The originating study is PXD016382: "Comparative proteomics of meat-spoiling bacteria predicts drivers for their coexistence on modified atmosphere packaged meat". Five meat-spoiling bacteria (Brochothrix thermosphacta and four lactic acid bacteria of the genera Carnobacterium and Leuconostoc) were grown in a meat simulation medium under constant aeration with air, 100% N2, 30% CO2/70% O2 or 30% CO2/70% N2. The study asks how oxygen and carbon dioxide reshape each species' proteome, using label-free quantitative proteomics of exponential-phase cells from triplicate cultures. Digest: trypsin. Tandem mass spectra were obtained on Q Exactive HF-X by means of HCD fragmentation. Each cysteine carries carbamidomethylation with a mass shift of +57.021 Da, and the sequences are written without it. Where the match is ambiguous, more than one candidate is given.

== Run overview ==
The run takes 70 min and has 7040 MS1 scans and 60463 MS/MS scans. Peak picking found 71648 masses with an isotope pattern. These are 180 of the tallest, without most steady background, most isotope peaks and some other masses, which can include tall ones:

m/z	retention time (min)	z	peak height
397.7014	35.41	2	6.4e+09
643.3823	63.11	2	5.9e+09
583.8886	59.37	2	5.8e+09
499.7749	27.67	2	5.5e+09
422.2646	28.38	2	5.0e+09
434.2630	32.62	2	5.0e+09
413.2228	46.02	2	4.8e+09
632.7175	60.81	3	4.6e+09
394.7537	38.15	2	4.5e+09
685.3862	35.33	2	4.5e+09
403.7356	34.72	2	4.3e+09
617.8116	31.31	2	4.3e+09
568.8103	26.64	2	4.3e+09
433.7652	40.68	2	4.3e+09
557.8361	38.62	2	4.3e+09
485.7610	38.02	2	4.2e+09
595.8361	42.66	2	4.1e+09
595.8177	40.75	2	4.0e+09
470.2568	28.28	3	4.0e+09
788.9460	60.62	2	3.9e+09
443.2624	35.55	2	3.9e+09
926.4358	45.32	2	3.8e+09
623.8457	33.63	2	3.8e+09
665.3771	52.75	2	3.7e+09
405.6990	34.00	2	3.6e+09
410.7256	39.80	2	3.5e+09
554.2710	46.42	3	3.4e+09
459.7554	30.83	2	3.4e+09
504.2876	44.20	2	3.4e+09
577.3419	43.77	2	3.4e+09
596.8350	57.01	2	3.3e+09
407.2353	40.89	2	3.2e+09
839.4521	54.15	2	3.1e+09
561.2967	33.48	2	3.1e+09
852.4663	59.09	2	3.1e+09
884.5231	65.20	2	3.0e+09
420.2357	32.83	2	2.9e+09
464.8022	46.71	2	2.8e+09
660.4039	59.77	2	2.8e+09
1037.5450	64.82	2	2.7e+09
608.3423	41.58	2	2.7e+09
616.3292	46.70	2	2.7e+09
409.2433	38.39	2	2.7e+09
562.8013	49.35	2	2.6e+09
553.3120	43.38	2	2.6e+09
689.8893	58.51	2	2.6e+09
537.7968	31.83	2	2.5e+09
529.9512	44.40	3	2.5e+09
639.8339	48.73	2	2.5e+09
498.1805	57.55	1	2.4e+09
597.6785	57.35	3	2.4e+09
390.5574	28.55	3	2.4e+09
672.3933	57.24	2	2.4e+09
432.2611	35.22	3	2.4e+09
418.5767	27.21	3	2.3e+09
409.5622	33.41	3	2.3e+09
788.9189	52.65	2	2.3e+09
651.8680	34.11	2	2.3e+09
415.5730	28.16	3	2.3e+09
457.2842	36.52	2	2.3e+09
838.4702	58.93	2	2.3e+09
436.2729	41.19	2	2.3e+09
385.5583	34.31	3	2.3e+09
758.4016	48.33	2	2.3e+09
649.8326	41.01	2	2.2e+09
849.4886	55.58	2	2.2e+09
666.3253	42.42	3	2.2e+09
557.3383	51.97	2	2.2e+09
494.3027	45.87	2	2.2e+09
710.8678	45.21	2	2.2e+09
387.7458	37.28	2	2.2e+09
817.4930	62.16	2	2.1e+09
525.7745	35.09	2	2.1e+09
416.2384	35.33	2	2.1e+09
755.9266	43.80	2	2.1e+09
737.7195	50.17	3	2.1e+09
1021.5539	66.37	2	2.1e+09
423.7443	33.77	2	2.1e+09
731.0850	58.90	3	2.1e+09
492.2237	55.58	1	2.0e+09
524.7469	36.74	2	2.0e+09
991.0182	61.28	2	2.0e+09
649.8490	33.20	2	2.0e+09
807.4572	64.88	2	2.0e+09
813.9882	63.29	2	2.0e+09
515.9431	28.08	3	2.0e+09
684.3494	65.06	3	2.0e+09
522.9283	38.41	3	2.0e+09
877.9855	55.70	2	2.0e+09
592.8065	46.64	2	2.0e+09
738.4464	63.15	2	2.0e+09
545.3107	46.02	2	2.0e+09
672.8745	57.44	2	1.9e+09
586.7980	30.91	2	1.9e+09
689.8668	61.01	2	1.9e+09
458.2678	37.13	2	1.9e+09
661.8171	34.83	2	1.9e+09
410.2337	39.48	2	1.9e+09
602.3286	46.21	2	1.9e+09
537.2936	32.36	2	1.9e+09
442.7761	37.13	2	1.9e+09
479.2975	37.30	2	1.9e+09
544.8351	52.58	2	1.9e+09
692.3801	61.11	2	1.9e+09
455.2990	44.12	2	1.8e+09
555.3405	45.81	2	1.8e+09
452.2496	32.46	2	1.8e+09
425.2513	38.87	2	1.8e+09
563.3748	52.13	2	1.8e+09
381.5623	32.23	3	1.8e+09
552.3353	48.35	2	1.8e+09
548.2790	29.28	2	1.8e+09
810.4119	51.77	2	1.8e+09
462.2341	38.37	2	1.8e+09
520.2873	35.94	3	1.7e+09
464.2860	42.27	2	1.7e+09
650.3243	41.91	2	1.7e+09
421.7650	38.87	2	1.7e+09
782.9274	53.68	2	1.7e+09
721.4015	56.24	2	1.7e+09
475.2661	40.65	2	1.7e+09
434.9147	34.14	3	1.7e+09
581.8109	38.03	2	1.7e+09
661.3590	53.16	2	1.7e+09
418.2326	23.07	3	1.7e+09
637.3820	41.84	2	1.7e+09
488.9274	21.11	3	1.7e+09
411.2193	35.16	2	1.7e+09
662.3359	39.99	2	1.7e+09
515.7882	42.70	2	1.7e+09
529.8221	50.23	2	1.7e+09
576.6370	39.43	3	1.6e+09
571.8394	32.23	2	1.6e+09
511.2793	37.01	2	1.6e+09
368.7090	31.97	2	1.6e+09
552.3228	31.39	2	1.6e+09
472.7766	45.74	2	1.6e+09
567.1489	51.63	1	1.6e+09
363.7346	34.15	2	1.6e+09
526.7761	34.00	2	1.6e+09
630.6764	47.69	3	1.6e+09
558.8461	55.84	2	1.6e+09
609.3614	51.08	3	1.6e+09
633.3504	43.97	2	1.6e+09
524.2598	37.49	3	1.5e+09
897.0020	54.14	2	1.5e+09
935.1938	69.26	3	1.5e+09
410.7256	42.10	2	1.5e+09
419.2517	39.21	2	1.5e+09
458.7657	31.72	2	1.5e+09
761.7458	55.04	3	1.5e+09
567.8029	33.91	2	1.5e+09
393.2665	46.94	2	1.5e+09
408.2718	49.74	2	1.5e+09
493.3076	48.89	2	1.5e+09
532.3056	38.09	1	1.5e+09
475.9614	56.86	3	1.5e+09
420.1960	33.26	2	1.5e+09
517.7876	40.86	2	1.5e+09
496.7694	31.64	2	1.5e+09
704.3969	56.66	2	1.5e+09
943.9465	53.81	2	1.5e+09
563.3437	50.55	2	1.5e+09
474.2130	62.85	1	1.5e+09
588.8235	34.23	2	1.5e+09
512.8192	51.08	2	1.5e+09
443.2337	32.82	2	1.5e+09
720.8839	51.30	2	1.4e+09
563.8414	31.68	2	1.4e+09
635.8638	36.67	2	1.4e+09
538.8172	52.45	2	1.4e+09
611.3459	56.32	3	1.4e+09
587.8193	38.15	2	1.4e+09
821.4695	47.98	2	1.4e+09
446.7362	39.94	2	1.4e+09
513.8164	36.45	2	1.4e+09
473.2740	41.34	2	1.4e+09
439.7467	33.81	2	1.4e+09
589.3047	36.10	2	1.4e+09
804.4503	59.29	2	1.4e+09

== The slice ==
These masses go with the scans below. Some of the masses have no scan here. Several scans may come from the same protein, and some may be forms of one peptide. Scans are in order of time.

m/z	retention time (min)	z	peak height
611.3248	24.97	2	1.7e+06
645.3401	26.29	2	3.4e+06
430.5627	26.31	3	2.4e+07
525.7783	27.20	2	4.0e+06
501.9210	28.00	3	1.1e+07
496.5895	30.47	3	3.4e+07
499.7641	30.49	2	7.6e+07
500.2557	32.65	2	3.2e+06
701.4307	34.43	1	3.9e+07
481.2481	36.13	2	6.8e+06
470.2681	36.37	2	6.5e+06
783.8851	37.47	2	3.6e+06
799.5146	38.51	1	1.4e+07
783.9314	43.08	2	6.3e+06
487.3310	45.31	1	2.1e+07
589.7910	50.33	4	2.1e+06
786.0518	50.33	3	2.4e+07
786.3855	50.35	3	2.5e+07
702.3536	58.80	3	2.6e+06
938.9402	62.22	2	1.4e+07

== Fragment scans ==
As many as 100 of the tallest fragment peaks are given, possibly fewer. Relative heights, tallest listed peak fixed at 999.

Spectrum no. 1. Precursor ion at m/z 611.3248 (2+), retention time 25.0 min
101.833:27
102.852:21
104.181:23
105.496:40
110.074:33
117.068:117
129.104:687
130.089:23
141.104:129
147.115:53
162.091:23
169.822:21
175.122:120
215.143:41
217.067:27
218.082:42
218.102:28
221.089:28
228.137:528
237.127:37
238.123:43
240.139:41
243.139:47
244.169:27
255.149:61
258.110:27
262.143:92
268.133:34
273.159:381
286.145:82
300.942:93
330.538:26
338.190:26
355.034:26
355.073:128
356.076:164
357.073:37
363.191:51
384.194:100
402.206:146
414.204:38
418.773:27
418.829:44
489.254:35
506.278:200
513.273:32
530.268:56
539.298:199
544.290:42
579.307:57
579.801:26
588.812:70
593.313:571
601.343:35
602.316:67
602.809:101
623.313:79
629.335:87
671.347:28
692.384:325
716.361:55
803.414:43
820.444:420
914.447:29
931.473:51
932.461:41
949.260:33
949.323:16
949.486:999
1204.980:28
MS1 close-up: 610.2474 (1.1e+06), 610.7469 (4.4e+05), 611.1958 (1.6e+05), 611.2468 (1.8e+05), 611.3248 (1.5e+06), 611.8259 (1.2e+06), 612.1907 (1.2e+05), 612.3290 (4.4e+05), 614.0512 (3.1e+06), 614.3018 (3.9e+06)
Ion assignments: -
Hits: no confident match

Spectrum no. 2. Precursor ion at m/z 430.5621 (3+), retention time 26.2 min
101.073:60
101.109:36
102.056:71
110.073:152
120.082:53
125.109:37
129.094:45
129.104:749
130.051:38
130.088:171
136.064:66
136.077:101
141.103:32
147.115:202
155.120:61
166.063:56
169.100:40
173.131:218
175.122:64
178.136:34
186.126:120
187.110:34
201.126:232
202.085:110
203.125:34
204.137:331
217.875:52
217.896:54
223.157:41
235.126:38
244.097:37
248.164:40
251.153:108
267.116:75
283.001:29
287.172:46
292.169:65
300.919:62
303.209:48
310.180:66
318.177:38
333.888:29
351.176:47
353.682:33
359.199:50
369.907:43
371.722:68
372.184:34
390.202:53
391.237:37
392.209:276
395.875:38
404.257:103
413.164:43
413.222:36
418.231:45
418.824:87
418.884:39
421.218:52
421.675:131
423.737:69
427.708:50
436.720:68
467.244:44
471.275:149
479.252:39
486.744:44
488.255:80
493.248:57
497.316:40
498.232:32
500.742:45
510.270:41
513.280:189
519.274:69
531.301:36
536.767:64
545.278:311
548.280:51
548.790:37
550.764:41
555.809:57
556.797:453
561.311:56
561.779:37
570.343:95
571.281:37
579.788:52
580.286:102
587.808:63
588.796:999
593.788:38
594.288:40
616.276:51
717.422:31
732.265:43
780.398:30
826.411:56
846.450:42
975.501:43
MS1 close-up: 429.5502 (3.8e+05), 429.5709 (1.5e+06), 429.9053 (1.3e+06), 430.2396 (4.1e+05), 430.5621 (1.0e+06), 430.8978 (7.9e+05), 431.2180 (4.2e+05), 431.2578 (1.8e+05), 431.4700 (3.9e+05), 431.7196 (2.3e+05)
Ion assignments: y1 = 147.115; y2 = 204.137; y3 = 351.176; y5 = 561.311; y6 = 717.422; y7 = 846.450; y7++ = 423.737; y8 = 975.501; y8++ = 488.255; y9++ = 545.278; y10++ = 588.796; b2 = 201.126; b7 = 826.411; y1-H2O = 129.104; y1-NH3 = 130.088; y2-H2O = 186.126; y2-NH3 = 187.110; y5-CH4SO = 497.316; y8-H2O++ = 479.252; y9-CH4SO++ = 513.280; y9-NH3++ = 536.767; y10-CH4SO++ = 556.797; y10-H2O++ = 579.788; y10-NH3++ = 580.286; a2 = 173.131; a3 = 287.172; Imm-K = 101.109; Imm-E = 102.056
Hits:
1. LSNEERPLM(+15.99)GK (confidence 99%)

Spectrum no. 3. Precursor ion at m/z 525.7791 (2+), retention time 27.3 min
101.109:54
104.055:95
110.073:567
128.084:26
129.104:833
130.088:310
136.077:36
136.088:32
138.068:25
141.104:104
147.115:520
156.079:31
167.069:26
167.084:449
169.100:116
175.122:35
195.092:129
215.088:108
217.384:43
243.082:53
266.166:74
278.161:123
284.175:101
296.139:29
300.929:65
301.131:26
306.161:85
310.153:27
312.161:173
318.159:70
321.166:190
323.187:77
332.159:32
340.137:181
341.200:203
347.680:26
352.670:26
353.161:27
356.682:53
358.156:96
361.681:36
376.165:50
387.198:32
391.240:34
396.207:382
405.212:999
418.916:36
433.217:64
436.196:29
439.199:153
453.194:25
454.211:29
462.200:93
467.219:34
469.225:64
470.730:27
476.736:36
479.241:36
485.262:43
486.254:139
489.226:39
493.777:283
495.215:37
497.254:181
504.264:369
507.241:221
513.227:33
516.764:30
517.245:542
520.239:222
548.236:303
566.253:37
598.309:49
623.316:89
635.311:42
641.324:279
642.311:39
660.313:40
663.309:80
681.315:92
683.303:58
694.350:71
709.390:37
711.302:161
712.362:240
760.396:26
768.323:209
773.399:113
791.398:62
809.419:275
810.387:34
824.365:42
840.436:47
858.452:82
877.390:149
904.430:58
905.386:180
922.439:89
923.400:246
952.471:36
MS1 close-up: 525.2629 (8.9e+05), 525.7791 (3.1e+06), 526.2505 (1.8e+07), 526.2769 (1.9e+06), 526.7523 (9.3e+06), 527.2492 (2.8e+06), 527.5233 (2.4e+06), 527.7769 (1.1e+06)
Ion assignments: y1 = 147.115; y2 = 278.161; y3 = 391.240; y7++ = 433.217; y8 = 922.439; b6 = 660.313; b7 = 773.399; b7++ = 387.198; b8 = 904.430; y1-H2O = 129.104; y1-NH3 = 130.088; y6-NH3++ = 376.165; y8-CH4SO = 858.452; b2-NH3 = 169.100; b7-CH4SO = 709.390; b8-CH4SO = 840.436; a1 = 101.109; p-CH4SO++ = 493.777; p-H2O++ = 516.764; Imm-M = 104.055
Hits:
1. KGPM(+15.99)TEIMK (confidence 90%)

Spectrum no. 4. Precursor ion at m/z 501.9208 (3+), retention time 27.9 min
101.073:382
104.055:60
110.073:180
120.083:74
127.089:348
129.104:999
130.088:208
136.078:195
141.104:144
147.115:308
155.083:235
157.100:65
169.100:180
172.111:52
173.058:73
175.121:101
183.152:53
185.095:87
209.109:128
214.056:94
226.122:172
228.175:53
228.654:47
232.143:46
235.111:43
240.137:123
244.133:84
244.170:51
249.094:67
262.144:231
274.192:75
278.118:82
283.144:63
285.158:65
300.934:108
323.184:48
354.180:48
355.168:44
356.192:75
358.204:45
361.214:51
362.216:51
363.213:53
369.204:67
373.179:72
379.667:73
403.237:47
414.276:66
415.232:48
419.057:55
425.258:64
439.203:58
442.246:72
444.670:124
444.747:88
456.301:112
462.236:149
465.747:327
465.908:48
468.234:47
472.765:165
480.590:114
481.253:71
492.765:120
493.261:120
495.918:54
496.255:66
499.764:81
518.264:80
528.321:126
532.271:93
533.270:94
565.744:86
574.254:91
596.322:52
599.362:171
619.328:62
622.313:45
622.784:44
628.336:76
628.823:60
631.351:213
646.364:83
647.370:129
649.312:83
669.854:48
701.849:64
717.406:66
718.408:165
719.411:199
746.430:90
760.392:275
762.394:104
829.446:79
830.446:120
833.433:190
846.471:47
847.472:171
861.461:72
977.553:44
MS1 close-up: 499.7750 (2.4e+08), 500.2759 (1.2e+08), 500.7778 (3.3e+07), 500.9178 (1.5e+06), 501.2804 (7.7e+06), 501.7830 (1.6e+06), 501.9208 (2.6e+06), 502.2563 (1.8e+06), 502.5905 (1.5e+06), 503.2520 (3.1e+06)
Ion assignments: y1 = 147.115; y4 = 414.276; y5 = 528.321; y6 = 599.362; y7 = 746.430; y8 = 861.461; y9++ = 499.764; y11++ = 628.336; y12++ = 701.849; b2 = 249.094; b6++ = 379.667; b10++ = 574.254; b11++ = 622.784; y1-H2O = 129.104; y1-NH3 = 130.088; y11-H2O++ = 619.328; y12-CH4SO++ = 669.854; b2-CH4SO = 185.095; b10-NH3++ = 565.744; p-CH4SO+++ = 480.590; p-H2O+++ = 495.918; Imm-M = 104.055; Imm-H = 110.073; Imm-F = 120.083; p-H2O+++ iso1 = 496.255
Hits:
1. TM(+15.99)EKHDFANGPIK (confidence 99%)

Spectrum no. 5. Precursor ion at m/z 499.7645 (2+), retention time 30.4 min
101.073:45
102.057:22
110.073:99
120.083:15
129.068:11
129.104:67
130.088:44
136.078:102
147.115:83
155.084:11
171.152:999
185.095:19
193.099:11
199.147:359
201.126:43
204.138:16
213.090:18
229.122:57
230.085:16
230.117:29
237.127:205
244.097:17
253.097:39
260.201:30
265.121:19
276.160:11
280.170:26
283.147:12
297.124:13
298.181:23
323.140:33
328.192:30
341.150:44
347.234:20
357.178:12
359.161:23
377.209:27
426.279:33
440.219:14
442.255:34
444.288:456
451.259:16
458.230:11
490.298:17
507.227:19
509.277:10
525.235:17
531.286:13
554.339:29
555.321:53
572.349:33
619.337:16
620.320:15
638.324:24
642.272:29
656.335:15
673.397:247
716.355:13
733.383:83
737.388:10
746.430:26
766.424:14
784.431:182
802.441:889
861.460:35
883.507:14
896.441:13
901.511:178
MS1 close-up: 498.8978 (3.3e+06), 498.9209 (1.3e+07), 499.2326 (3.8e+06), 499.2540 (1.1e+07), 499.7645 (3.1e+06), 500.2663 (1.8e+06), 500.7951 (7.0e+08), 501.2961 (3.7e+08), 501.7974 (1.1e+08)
Compared with scan 4, this peptide measures about 505.23 Da lighter. The peaks in common include that scan's y1, y7 and y8.
Ion assignments: y1 = 147.115; y2 = 260.201; y7 = 746.430; y8 = 861.460; b2 = 253.097; b6 = 642.272; y1-H2O = 129.104; y1-NH3 = 130.088; Imm-H = 110.073; Imm-F = 120.083
Hits:
1. HDFANGPIK (confidence 90%)

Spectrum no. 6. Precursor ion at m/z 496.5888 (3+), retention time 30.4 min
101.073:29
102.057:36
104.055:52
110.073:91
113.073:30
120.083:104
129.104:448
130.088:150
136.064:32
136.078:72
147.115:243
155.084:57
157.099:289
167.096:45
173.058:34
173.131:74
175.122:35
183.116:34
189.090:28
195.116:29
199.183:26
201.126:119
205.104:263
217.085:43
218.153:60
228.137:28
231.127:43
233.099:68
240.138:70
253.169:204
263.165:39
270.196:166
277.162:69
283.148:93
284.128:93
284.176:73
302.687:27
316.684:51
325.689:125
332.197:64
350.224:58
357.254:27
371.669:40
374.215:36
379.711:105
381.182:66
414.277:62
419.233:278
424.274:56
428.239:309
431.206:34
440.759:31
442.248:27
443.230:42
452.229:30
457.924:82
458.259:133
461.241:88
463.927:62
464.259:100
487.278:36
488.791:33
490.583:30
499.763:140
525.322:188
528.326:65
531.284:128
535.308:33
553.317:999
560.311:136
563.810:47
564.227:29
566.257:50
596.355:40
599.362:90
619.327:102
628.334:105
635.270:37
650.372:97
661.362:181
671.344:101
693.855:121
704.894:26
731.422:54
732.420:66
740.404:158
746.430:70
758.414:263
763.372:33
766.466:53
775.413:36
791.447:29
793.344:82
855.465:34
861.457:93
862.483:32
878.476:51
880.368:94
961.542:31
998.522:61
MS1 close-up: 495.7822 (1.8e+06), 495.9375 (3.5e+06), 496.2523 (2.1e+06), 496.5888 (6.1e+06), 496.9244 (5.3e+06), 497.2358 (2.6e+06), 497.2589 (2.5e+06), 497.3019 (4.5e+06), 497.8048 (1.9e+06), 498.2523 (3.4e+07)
Against scan 4, the neutral mass is about 16.00 Da lighter. Recurring here: that scan's y1, y4, y5, y6, y7, y8, y9++ and y11++. Moved by the same mass, divided by the ion's charge: that scan's b2 to 233.099, b6++ to 371.669, b10++ to 566.257, y12++ to 693.855.
Ion assignments: y1 = 147.115; y3 = 357.254; y4 = 414.277; y5 = 528.326; y6 = 599.362; y7 = 746.430; y8 = 861.457; y9 = 998.522; y9++ = 499.763; y10++ = 563.810; y11++ = 628.334; y12++ = 693.855; b2 = 233.099; b6++ = 371.669; b10++ = 566.257; y1-H2O = 129.104; y1-NH3 = 130.088; y11-H2O++ = 619.327; a2 = 205.104; p-H2O+++ = 490.583; Imm-E = 102.057; Imm-M = 104.055; Imm-H = 110.073; Imm-F = 120.083
Hits:
1. TMEKHDFANGPIK (confidence 99%)

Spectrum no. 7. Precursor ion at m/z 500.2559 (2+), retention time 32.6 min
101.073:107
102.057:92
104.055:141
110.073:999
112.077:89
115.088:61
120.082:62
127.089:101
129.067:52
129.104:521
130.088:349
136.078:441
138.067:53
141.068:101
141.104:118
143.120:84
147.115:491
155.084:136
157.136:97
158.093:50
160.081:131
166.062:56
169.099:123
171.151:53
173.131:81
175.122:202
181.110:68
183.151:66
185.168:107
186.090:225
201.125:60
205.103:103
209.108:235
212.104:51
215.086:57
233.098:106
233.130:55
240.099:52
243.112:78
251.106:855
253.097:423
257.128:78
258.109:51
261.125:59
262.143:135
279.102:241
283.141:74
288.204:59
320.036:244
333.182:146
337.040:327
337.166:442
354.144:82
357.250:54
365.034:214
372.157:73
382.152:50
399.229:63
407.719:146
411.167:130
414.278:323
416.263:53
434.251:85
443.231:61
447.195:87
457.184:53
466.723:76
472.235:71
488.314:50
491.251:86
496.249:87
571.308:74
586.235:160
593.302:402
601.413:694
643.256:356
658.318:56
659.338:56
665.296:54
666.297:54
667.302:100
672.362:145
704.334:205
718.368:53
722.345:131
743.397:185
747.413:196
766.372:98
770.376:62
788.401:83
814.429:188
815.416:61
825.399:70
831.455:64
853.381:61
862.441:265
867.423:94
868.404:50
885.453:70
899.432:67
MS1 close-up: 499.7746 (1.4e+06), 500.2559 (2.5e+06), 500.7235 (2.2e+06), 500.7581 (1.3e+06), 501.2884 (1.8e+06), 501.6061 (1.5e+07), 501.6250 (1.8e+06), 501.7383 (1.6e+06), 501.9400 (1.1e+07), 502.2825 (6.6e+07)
Compared with scan 5, the neutral mass is about 0.98 Da heavier. Recurring here: that scan's b2 and y1. Moved by the same mass: that scan's b6 to 643.256, y7 to 747.413, y8 to 862.441.
Ion assignments: y1 = 147.115; y3 = 357.250; y4 = 414.278; y7 = 747.413; y8 = 862.441; b2 = 253.097; b5 = 586.235; b6 = 643.256; y1-H2O = 129.104; y1-NH3 = 130.088; b3-H2O = 382.152; p-H2O++ = 491.251; Imm-H = 110.073; Imm-F = 120.082
Hits:
1. HDFAN(+0.98)GPIK (confidence 98%)

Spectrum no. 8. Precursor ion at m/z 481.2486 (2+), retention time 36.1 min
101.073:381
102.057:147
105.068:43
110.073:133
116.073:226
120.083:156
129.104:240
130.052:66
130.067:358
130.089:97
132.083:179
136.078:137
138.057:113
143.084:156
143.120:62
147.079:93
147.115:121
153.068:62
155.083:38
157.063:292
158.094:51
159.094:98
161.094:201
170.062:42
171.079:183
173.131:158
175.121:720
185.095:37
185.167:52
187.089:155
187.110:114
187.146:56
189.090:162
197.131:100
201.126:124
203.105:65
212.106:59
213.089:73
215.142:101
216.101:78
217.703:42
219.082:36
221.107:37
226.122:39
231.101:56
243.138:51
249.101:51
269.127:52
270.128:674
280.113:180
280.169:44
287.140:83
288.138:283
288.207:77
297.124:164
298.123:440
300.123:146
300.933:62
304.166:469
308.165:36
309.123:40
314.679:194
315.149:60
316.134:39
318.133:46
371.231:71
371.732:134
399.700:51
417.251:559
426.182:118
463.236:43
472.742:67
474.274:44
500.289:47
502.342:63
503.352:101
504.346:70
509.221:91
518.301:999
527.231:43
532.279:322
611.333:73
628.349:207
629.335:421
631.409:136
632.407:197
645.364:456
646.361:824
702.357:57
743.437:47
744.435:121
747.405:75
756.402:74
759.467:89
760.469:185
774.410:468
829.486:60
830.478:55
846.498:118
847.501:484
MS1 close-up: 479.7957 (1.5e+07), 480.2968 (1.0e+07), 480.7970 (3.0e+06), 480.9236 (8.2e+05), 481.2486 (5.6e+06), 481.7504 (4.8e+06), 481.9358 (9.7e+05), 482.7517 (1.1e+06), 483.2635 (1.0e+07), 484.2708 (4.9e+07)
Ion assignments: y1 = 175.121; y2 = 304.166; y3 = 417.251; y4 = 518.301; y5 = 646.361; b2 = 316.134; y1-NH3 = 158.094; y2-NH3 = 287.140; y4-H2O = 500.289; y5-H2O = 628.349; y5-NH3 = 629.335; y5-H2O++ = 314.679; b2-H2O = 298.123; b3-H2O = 426.182; b4-H2O = 527.231; a1 = 102.057; a2 = 288.138; Imm-Q = 101.073; Imm-W = 159.094
Hits:
1. EWQTIER (confidence 99%)

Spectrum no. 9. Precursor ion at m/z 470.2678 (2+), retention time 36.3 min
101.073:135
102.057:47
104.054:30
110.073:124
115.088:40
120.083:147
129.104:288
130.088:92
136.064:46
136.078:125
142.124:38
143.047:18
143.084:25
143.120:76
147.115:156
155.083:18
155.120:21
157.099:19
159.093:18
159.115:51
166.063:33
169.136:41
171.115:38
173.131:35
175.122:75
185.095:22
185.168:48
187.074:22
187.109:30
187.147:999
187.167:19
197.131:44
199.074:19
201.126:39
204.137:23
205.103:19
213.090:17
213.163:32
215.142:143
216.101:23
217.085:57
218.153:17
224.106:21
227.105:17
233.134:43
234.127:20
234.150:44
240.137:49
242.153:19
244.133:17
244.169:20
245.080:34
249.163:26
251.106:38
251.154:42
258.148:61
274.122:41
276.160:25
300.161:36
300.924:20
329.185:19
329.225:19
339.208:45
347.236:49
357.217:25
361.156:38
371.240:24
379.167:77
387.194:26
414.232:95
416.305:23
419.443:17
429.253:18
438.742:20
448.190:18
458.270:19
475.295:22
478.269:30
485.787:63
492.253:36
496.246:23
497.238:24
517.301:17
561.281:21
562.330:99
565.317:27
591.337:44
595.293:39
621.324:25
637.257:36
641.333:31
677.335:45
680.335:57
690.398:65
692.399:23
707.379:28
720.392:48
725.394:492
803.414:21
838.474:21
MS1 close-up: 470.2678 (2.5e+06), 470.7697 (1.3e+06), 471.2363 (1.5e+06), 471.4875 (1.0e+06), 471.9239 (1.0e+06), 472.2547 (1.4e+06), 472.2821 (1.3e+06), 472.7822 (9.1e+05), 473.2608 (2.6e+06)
Ion assignments: y1 = 147.115; y4 = 475.295; y5 = 562.330; y6 = 725.394; y7 = 838.474; b2 = 215.142; y1-H2O = 129.104; y1-NH3 = 130.088; y2-NH3 = 244.133; y4-NH3 = 458.270; y6-H2O = 707.379; b2-H2O = 197.131; a2 = 187.147; internal LTN = 329.185; Imm-Y = 136.078
Hits:
1. TLYSLTNK (confidence 98%)

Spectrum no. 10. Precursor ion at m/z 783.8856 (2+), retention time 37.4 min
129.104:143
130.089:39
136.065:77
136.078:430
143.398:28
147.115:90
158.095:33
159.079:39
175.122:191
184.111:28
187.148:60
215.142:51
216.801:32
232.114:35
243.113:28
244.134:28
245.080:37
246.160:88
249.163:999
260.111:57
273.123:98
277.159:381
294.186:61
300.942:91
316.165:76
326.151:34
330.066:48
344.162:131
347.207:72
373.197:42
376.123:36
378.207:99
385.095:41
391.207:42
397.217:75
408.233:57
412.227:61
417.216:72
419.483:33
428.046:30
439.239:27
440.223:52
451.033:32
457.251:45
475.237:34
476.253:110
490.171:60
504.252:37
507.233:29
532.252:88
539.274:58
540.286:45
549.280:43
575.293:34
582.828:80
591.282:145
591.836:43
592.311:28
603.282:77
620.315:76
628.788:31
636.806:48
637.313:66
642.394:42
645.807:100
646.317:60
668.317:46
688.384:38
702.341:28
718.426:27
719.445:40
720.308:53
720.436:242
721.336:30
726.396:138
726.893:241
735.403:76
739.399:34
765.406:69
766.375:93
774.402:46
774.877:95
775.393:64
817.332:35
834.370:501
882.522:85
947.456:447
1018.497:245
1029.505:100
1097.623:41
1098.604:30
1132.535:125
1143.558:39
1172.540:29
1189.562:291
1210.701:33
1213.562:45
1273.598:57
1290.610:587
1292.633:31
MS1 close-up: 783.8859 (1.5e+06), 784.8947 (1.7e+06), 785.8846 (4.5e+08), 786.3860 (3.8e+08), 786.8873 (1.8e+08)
Ion assignments: y1 = 175.122; y2 = 246.160; y3 = 347.207; y4 = 476.253; y5 = 591.282; y7 = 834.370; y8 = 947.456; y9 = 1018.497; y10 = 1132.535; y11 = 1189.562; y12 = 1290.610; y12++ = 645.807; b2 = 277.159; b3 = 378.207; b6 = 620.315; y1-NH3 = 158.095; y11-NH3 = 1172.540; y12-H2O++ = 636.806; b4-H2O = 417.216; b5-NH3 = 532.252; b6-NH3 = 603.282; a2 = 249.163; p-H2O++ = 774.877; internal TG = 159.079; internal IT-CO = 187.148; internal IT = 215.142; internal GNA = 243.113; internal ED = 245.080; internal TGN = 273.123; internal TGNA = 344.162; Imm-Y = 136.078; y12-H2O++ iso1 = 637.313
Hits:
1. YITGNALNEDETAR (confidence 99%)

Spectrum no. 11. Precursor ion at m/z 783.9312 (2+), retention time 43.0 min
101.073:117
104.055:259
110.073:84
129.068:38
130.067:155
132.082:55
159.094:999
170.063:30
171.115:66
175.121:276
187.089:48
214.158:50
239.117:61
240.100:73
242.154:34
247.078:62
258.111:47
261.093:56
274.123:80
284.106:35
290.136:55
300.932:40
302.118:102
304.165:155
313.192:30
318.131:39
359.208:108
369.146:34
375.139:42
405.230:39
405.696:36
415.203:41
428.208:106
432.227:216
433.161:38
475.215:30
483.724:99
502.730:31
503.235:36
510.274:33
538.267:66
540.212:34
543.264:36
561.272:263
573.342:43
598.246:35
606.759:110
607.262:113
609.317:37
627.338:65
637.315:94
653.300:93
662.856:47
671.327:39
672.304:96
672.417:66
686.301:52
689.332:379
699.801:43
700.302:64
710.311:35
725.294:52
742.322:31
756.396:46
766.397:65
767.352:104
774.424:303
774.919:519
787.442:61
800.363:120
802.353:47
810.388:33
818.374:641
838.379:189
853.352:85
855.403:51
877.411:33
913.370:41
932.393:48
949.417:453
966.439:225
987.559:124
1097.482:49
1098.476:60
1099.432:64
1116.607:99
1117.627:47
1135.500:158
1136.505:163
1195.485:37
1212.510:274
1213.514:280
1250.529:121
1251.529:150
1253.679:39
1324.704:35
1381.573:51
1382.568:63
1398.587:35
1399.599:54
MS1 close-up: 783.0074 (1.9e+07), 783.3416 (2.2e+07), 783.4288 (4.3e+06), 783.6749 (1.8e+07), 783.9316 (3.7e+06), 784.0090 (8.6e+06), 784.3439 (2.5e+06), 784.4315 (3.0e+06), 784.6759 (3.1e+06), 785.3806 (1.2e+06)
Ion assignments: y1 = 175.121; y3 = 359.208; y5 = 573.342; y6 = 672.417; y7 = 787.442; y9 = 987.559; y10 = 1116.607; y11 = 1253.679; y11++ = 627.338; y12 = 1324.704; y12++ = 662.856; b2 = 242.154; b3 = 313.192; b8-NH3 = 877.411; a1 = 101.073; a2 = 214.158; p-H2O++ = 774.424; p-NH3++ = 774.919; Imm-H = 110.073
Hits:
1. QLAHESIDVTLPSR picked at isotope +1 (confidence 90%)

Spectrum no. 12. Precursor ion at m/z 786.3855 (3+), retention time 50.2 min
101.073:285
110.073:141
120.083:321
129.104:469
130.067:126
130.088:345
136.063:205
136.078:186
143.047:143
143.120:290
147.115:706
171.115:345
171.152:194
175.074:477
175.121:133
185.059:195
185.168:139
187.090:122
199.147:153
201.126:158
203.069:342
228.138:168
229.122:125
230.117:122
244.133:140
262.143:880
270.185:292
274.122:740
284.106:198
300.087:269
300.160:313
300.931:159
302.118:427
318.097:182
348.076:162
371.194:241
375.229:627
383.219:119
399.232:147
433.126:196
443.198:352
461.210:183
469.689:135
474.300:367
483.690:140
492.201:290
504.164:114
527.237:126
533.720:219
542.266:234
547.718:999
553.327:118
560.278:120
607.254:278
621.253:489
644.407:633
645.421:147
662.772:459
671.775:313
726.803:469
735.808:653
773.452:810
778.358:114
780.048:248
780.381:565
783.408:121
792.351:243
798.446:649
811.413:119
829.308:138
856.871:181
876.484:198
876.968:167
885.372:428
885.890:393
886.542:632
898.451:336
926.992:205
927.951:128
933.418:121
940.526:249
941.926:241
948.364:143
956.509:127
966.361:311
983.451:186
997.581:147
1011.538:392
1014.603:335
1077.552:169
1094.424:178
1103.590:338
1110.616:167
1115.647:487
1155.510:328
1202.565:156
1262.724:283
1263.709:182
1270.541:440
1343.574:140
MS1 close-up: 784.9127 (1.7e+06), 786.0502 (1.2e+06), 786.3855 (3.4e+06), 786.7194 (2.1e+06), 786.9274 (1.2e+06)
Ion assignments: y1 = 147.115; y2 = 262.143; y3 = 375.229; y4 = 474.300; y6 = 644.407; y7 = 773.452; y8 = 886.542; y9 = 1014.603; y10 = 1115.647; y11 = 1262.724; y16++ = 926.992; b2 = 203.069; b3 = 318.097; b4 = 433.126; b5 = 504.164; b8 = 829.308; b9 = 966.361; b9++ = 483.690; b10 = 1094.424; b10++ = 547.718; b11++ = 621.253; b12++ = 671.775; b13++ = 735.808; b14++ = 792.351; b15++ = 856.871; b17++ = 941.926; y1-H2O = 129.104; y1-NH3 = 130.088; y2-H2O = 244.133; b2-H2O = 185.059; b3-H2O = 300.087; b9-H2O = 948.364; b12-H2O++ = 662.772; b13-H2O++ = 726.803; b17-NH3++ = 933.418; a2 = 175.074; p-H2O+++ = 780.048; p-NH3+++ = 780.381; internal GL-CO = 143.120; internal GL = 171.115; internal ID-CO = 201.126; internal ID = 229.122; internal TQ = 230.117; internal GLV = 270.185; internal IEG = 300.160; internal QIE = 371.194; internal EGLV = 399.232; Imm-Q = 101.073; Imm-H = 110.073; Imm-F = 120.083
Hits:
1. DSDDATHSHQFTQIEGLVIDK picked at isotope +1 (confidence 99%)

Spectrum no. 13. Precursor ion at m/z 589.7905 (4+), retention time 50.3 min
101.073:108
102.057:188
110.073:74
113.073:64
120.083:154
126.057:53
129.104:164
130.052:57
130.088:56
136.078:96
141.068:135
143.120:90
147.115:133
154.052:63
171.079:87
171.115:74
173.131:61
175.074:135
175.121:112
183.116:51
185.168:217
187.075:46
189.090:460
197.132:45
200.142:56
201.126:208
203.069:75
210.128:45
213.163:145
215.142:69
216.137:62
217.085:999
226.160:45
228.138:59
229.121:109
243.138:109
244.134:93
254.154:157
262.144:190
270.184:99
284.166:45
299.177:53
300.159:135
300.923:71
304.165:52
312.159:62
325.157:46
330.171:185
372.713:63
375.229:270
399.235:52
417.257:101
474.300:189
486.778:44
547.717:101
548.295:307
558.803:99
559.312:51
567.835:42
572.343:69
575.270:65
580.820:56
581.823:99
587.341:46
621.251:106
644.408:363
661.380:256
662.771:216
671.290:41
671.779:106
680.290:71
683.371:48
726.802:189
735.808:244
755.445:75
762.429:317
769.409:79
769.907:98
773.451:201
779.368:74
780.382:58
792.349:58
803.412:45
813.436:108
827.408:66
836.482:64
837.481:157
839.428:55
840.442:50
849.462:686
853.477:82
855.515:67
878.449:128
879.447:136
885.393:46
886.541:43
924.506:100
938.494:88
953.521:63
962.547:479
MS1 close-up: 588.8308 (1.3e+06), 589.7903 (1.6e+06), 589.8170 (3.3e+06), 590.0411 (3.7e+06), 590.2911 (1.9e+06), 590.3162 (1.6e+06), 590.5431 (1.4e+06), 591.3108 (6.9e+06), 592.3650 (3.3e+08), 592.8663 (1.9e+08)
Ion assignments: y1 = 147.115; y2 = 262.144; y3 = 375.229; y4 = 474.300; y6 = 644.408; y7 = 773.451; y8 = 886.541; b2 = 203.069; b10++ = 547.717; b11++ = 621.251; b12++ = 671.779; b13++ = 735.808; b14++ = 792.349; y1-H2O = 129.104; y1-NH3 = 130.088; y2-H2O = 244.134; y7-H2O = 755.445; b12-H2O++ = 662.771; b13-H2O++ = 726.802; a2 = 175.074; internal GLV = 270.184; internal IEG = 300.159; Imm-Q = 101.073; Imm-E = 102.057; Imm-H = 110.073; Imm-F = 120.083
Hits:
1. DSDDATHSHQFTQIEGLVIDK (confidence 99%)
Probably mixed in: SELSTLMIER, 2+, precursor 589.81. Ions: y1 = 175.121; b2 = 217.085; y2 = 304.165; b3 = 330.171; y4 = 548.295; y5 = 661.380; y6 = 762.429; y7 = 849.462; y8 = 962.547

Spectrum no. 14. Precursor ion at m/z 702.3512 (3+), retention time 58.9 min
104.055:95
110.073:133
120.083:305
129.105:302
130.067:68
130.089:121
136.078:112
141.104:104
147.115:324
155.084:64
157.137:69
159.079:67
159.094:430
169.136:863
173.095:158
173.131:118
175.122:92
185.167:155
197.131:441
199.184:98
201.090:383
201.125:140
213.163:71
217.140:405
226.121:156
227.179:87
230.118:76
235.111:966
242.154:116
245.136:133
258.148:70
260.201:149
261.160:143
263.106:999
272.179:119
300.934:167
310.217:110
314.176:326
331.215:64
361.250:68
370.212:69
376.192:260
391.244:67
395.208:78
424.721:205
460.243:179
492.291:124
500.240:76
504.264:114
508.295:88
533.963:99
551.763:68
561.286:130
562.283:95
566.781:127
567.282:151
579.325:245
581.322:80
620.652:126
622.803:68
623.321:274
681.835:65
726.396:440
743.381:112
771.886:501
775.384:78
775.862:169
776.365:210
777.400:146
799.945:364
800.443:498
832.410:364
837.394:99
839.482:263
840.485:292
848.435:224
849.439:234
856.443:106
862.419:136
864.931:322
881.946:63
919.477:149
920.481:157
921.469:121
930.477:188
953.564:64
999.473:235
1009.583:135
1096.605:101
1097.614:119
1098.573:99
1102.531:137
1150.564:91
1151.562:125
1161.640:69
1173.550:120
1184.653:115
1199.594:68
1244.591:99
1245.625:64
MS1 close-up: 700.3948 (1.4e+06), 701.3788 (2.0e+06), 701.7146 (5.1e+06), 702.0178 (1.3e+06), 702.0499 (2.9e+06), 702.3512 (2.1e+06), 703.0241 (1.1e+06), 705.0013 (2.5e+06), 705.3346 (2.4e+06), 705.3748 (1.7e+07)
Ion assignments: y1 = 147.115; y2 = 261.160; y4 = 504.264; y5 = 561.286; y7 = 837.394; y9 = 1102.531; y9++ = 551.763; y10 = 1173.550; y11 = 1244.591; y11++ = 622.803; y14++ = 743.381; y15++ = 771.886; y16++ = 864.931; y17++ = 921.469; b2 = 263.106; b3 = 376.192; y1-H2O = 129.105; y1-NH3 = 130.089; a2 = 235.111; internal GAL = 242.154; Imm-H = 110.073; Imm-F = 120.083; Imm-W = 159.094
Hits:
1. DFLWGGALAAHQFEGGWNK picked at isotope +1 (confidence 99%)

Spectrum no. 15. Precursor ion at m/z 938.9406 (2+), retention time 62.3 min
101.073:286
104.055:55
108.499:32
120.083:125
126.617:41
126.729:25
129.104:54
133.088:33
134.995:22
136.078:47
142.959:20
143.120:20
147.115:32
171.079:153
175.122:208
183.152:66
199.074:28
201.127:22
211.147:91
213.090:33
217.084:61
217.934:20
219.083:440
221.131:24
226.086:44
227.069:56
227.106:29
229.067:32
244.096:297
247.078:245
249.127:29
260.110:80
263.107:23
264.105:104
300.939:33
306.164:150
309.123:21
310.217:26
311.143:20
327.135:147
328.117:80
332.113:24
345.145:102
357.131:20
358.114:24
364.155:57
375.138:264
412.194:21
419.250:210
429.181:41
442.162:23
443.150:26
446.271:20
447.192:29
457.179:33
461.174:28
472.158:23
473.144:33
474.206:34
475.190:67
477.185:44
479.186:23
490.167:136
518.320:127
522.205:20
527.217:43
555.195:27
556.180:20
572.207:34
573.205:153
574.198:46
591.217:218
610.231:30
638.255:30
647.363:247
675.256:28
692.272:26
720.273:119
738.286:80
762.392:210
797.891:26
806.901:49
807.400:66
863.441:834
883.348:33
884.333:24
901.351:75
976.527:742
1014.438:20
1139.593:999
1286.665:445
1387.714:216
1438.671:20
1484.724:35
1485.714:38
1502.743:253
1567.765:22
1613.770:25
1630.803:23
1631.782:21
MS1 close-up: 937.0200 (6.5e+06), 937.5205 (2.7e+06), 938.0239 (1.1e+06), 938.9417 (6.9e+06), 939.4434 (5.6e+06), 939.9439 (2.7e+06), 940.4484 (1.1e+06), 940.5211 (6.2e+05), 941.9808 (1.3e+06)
Ion assignments: y1 = 175.122; y2 = 306.164; y3 = 419.250; y4 = 518.320; y5 = 647.363; y6 = 762.392; y7 = 863.441; y8 = 976.527; y9 = 1139.593; y10 = 1286.665; y11 = 1387.714; y12 = 1502.743; y13 = 1630.803; b2 = 247.078; b3 = 375.138; b4 = 490.167; b5 = 591.217; b6 = 738.286; b7 = 901.351; b8 = 1014.438; y12-H2O = 1484.724; y12-NH3 = 1485.714; y13-NH3 = 1613.770; y13-H2O++ = 806.901; b2-H2O = 229.067; b3-H2O = 357.131; b3-NH3 = 358.114; b4-H2O = 472.158; b4-NH3 = 473.144; b5-H2O = 573.205; b6-H2O = 720.273; b7-H2O = 883.348; b7-NH3 = 884.333; a2 = 219.083; internal DT-H2O = 199.074; internal DT = 217.084; internal TF-CO = 221.131; internal QD = 244.096; internal TF = 249.127; internal MQ = 260.110; internal FY = 311.143; internal QDT-H2O = 327.135; internal QDT = 345.145; internal DTF = 364.155; internal TFY = 412.194; internal DTFY = 527.217; Imm-Q = 101.073; Imm-M = 104.055; Imm-F = 120.083; Imm-Y = 136.078; y13-H2O++ iso1 = 807.400
Hits:
1. DMQDTFYITDEVLMR (confidence 99%)

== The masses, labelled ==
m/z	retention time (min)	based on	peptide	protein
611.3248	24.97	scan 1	unknown	-
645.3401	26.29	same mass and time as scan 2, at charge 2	LSNEERPLM(+15.99)GK	pheS
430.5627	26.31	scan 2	LSNEERPLM(+15.99)GK	pheS
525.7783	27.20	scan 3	KGPM(+15.99)TEIMK	pheS
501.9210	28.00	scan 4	TM(+15.99)EKHDFANGPIK	pheS
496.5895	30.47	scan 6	TMEKHDFANGPIK	pheS
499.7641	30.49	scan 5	HDFANGPIK	pheS
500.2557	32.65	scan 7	HDFAN(+0.98)GPIK	pheS
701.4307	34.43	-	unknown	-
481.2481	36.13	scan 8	EWQTIER	DNA polymerase III subunit delta (A0A1D2KIY1)
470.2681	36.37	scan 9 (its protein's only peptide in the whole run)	TLYSLTNK	Aldose 1-epimerase (A0A7Z8D099) (rests on one peptide)
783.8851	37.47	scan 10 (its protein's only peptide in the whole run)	YITGNALNEDETAR	GNAT family N-acetyltransferase (A0A1D2LCM7) (rests on one peptide)
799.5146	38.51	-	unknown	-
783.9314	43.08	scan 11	QLAHESIDVTLPSR picked at isotope +1	pheS
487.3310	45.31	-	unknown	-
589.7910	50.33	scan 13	DSDDATHSHQFTQIEGLVIDK	pheS
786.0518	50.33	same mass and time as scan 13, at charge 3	DSDDATHSHQFTQIEGLVIDK	pheS
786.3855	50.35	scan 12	DSDDATHSHQFTQIEGLVIDK picked at isotope +1	pheS
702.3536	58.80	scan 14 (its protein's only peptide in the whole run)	DFLWGGALAAHQFEGGWNK picked at isotope +1	6-phospho-beta-glucosidase (A0A1D2LVZ2) (rests on one peptide)
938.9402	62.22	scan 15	DMQDTFYITDEVLMR	pheS

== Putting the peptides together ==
- Scans 2, 3, 4, 5, 6, 7, 11, 12, 13 and 15: 7 peptides of Phenylalanine--tRNA ligase alpha subunit (pheS, A0A1D2K9T7). These scans cover residues 37-45, 50-60, 88-101, 155-169, 179-191 and 202-222 of its 347 residues.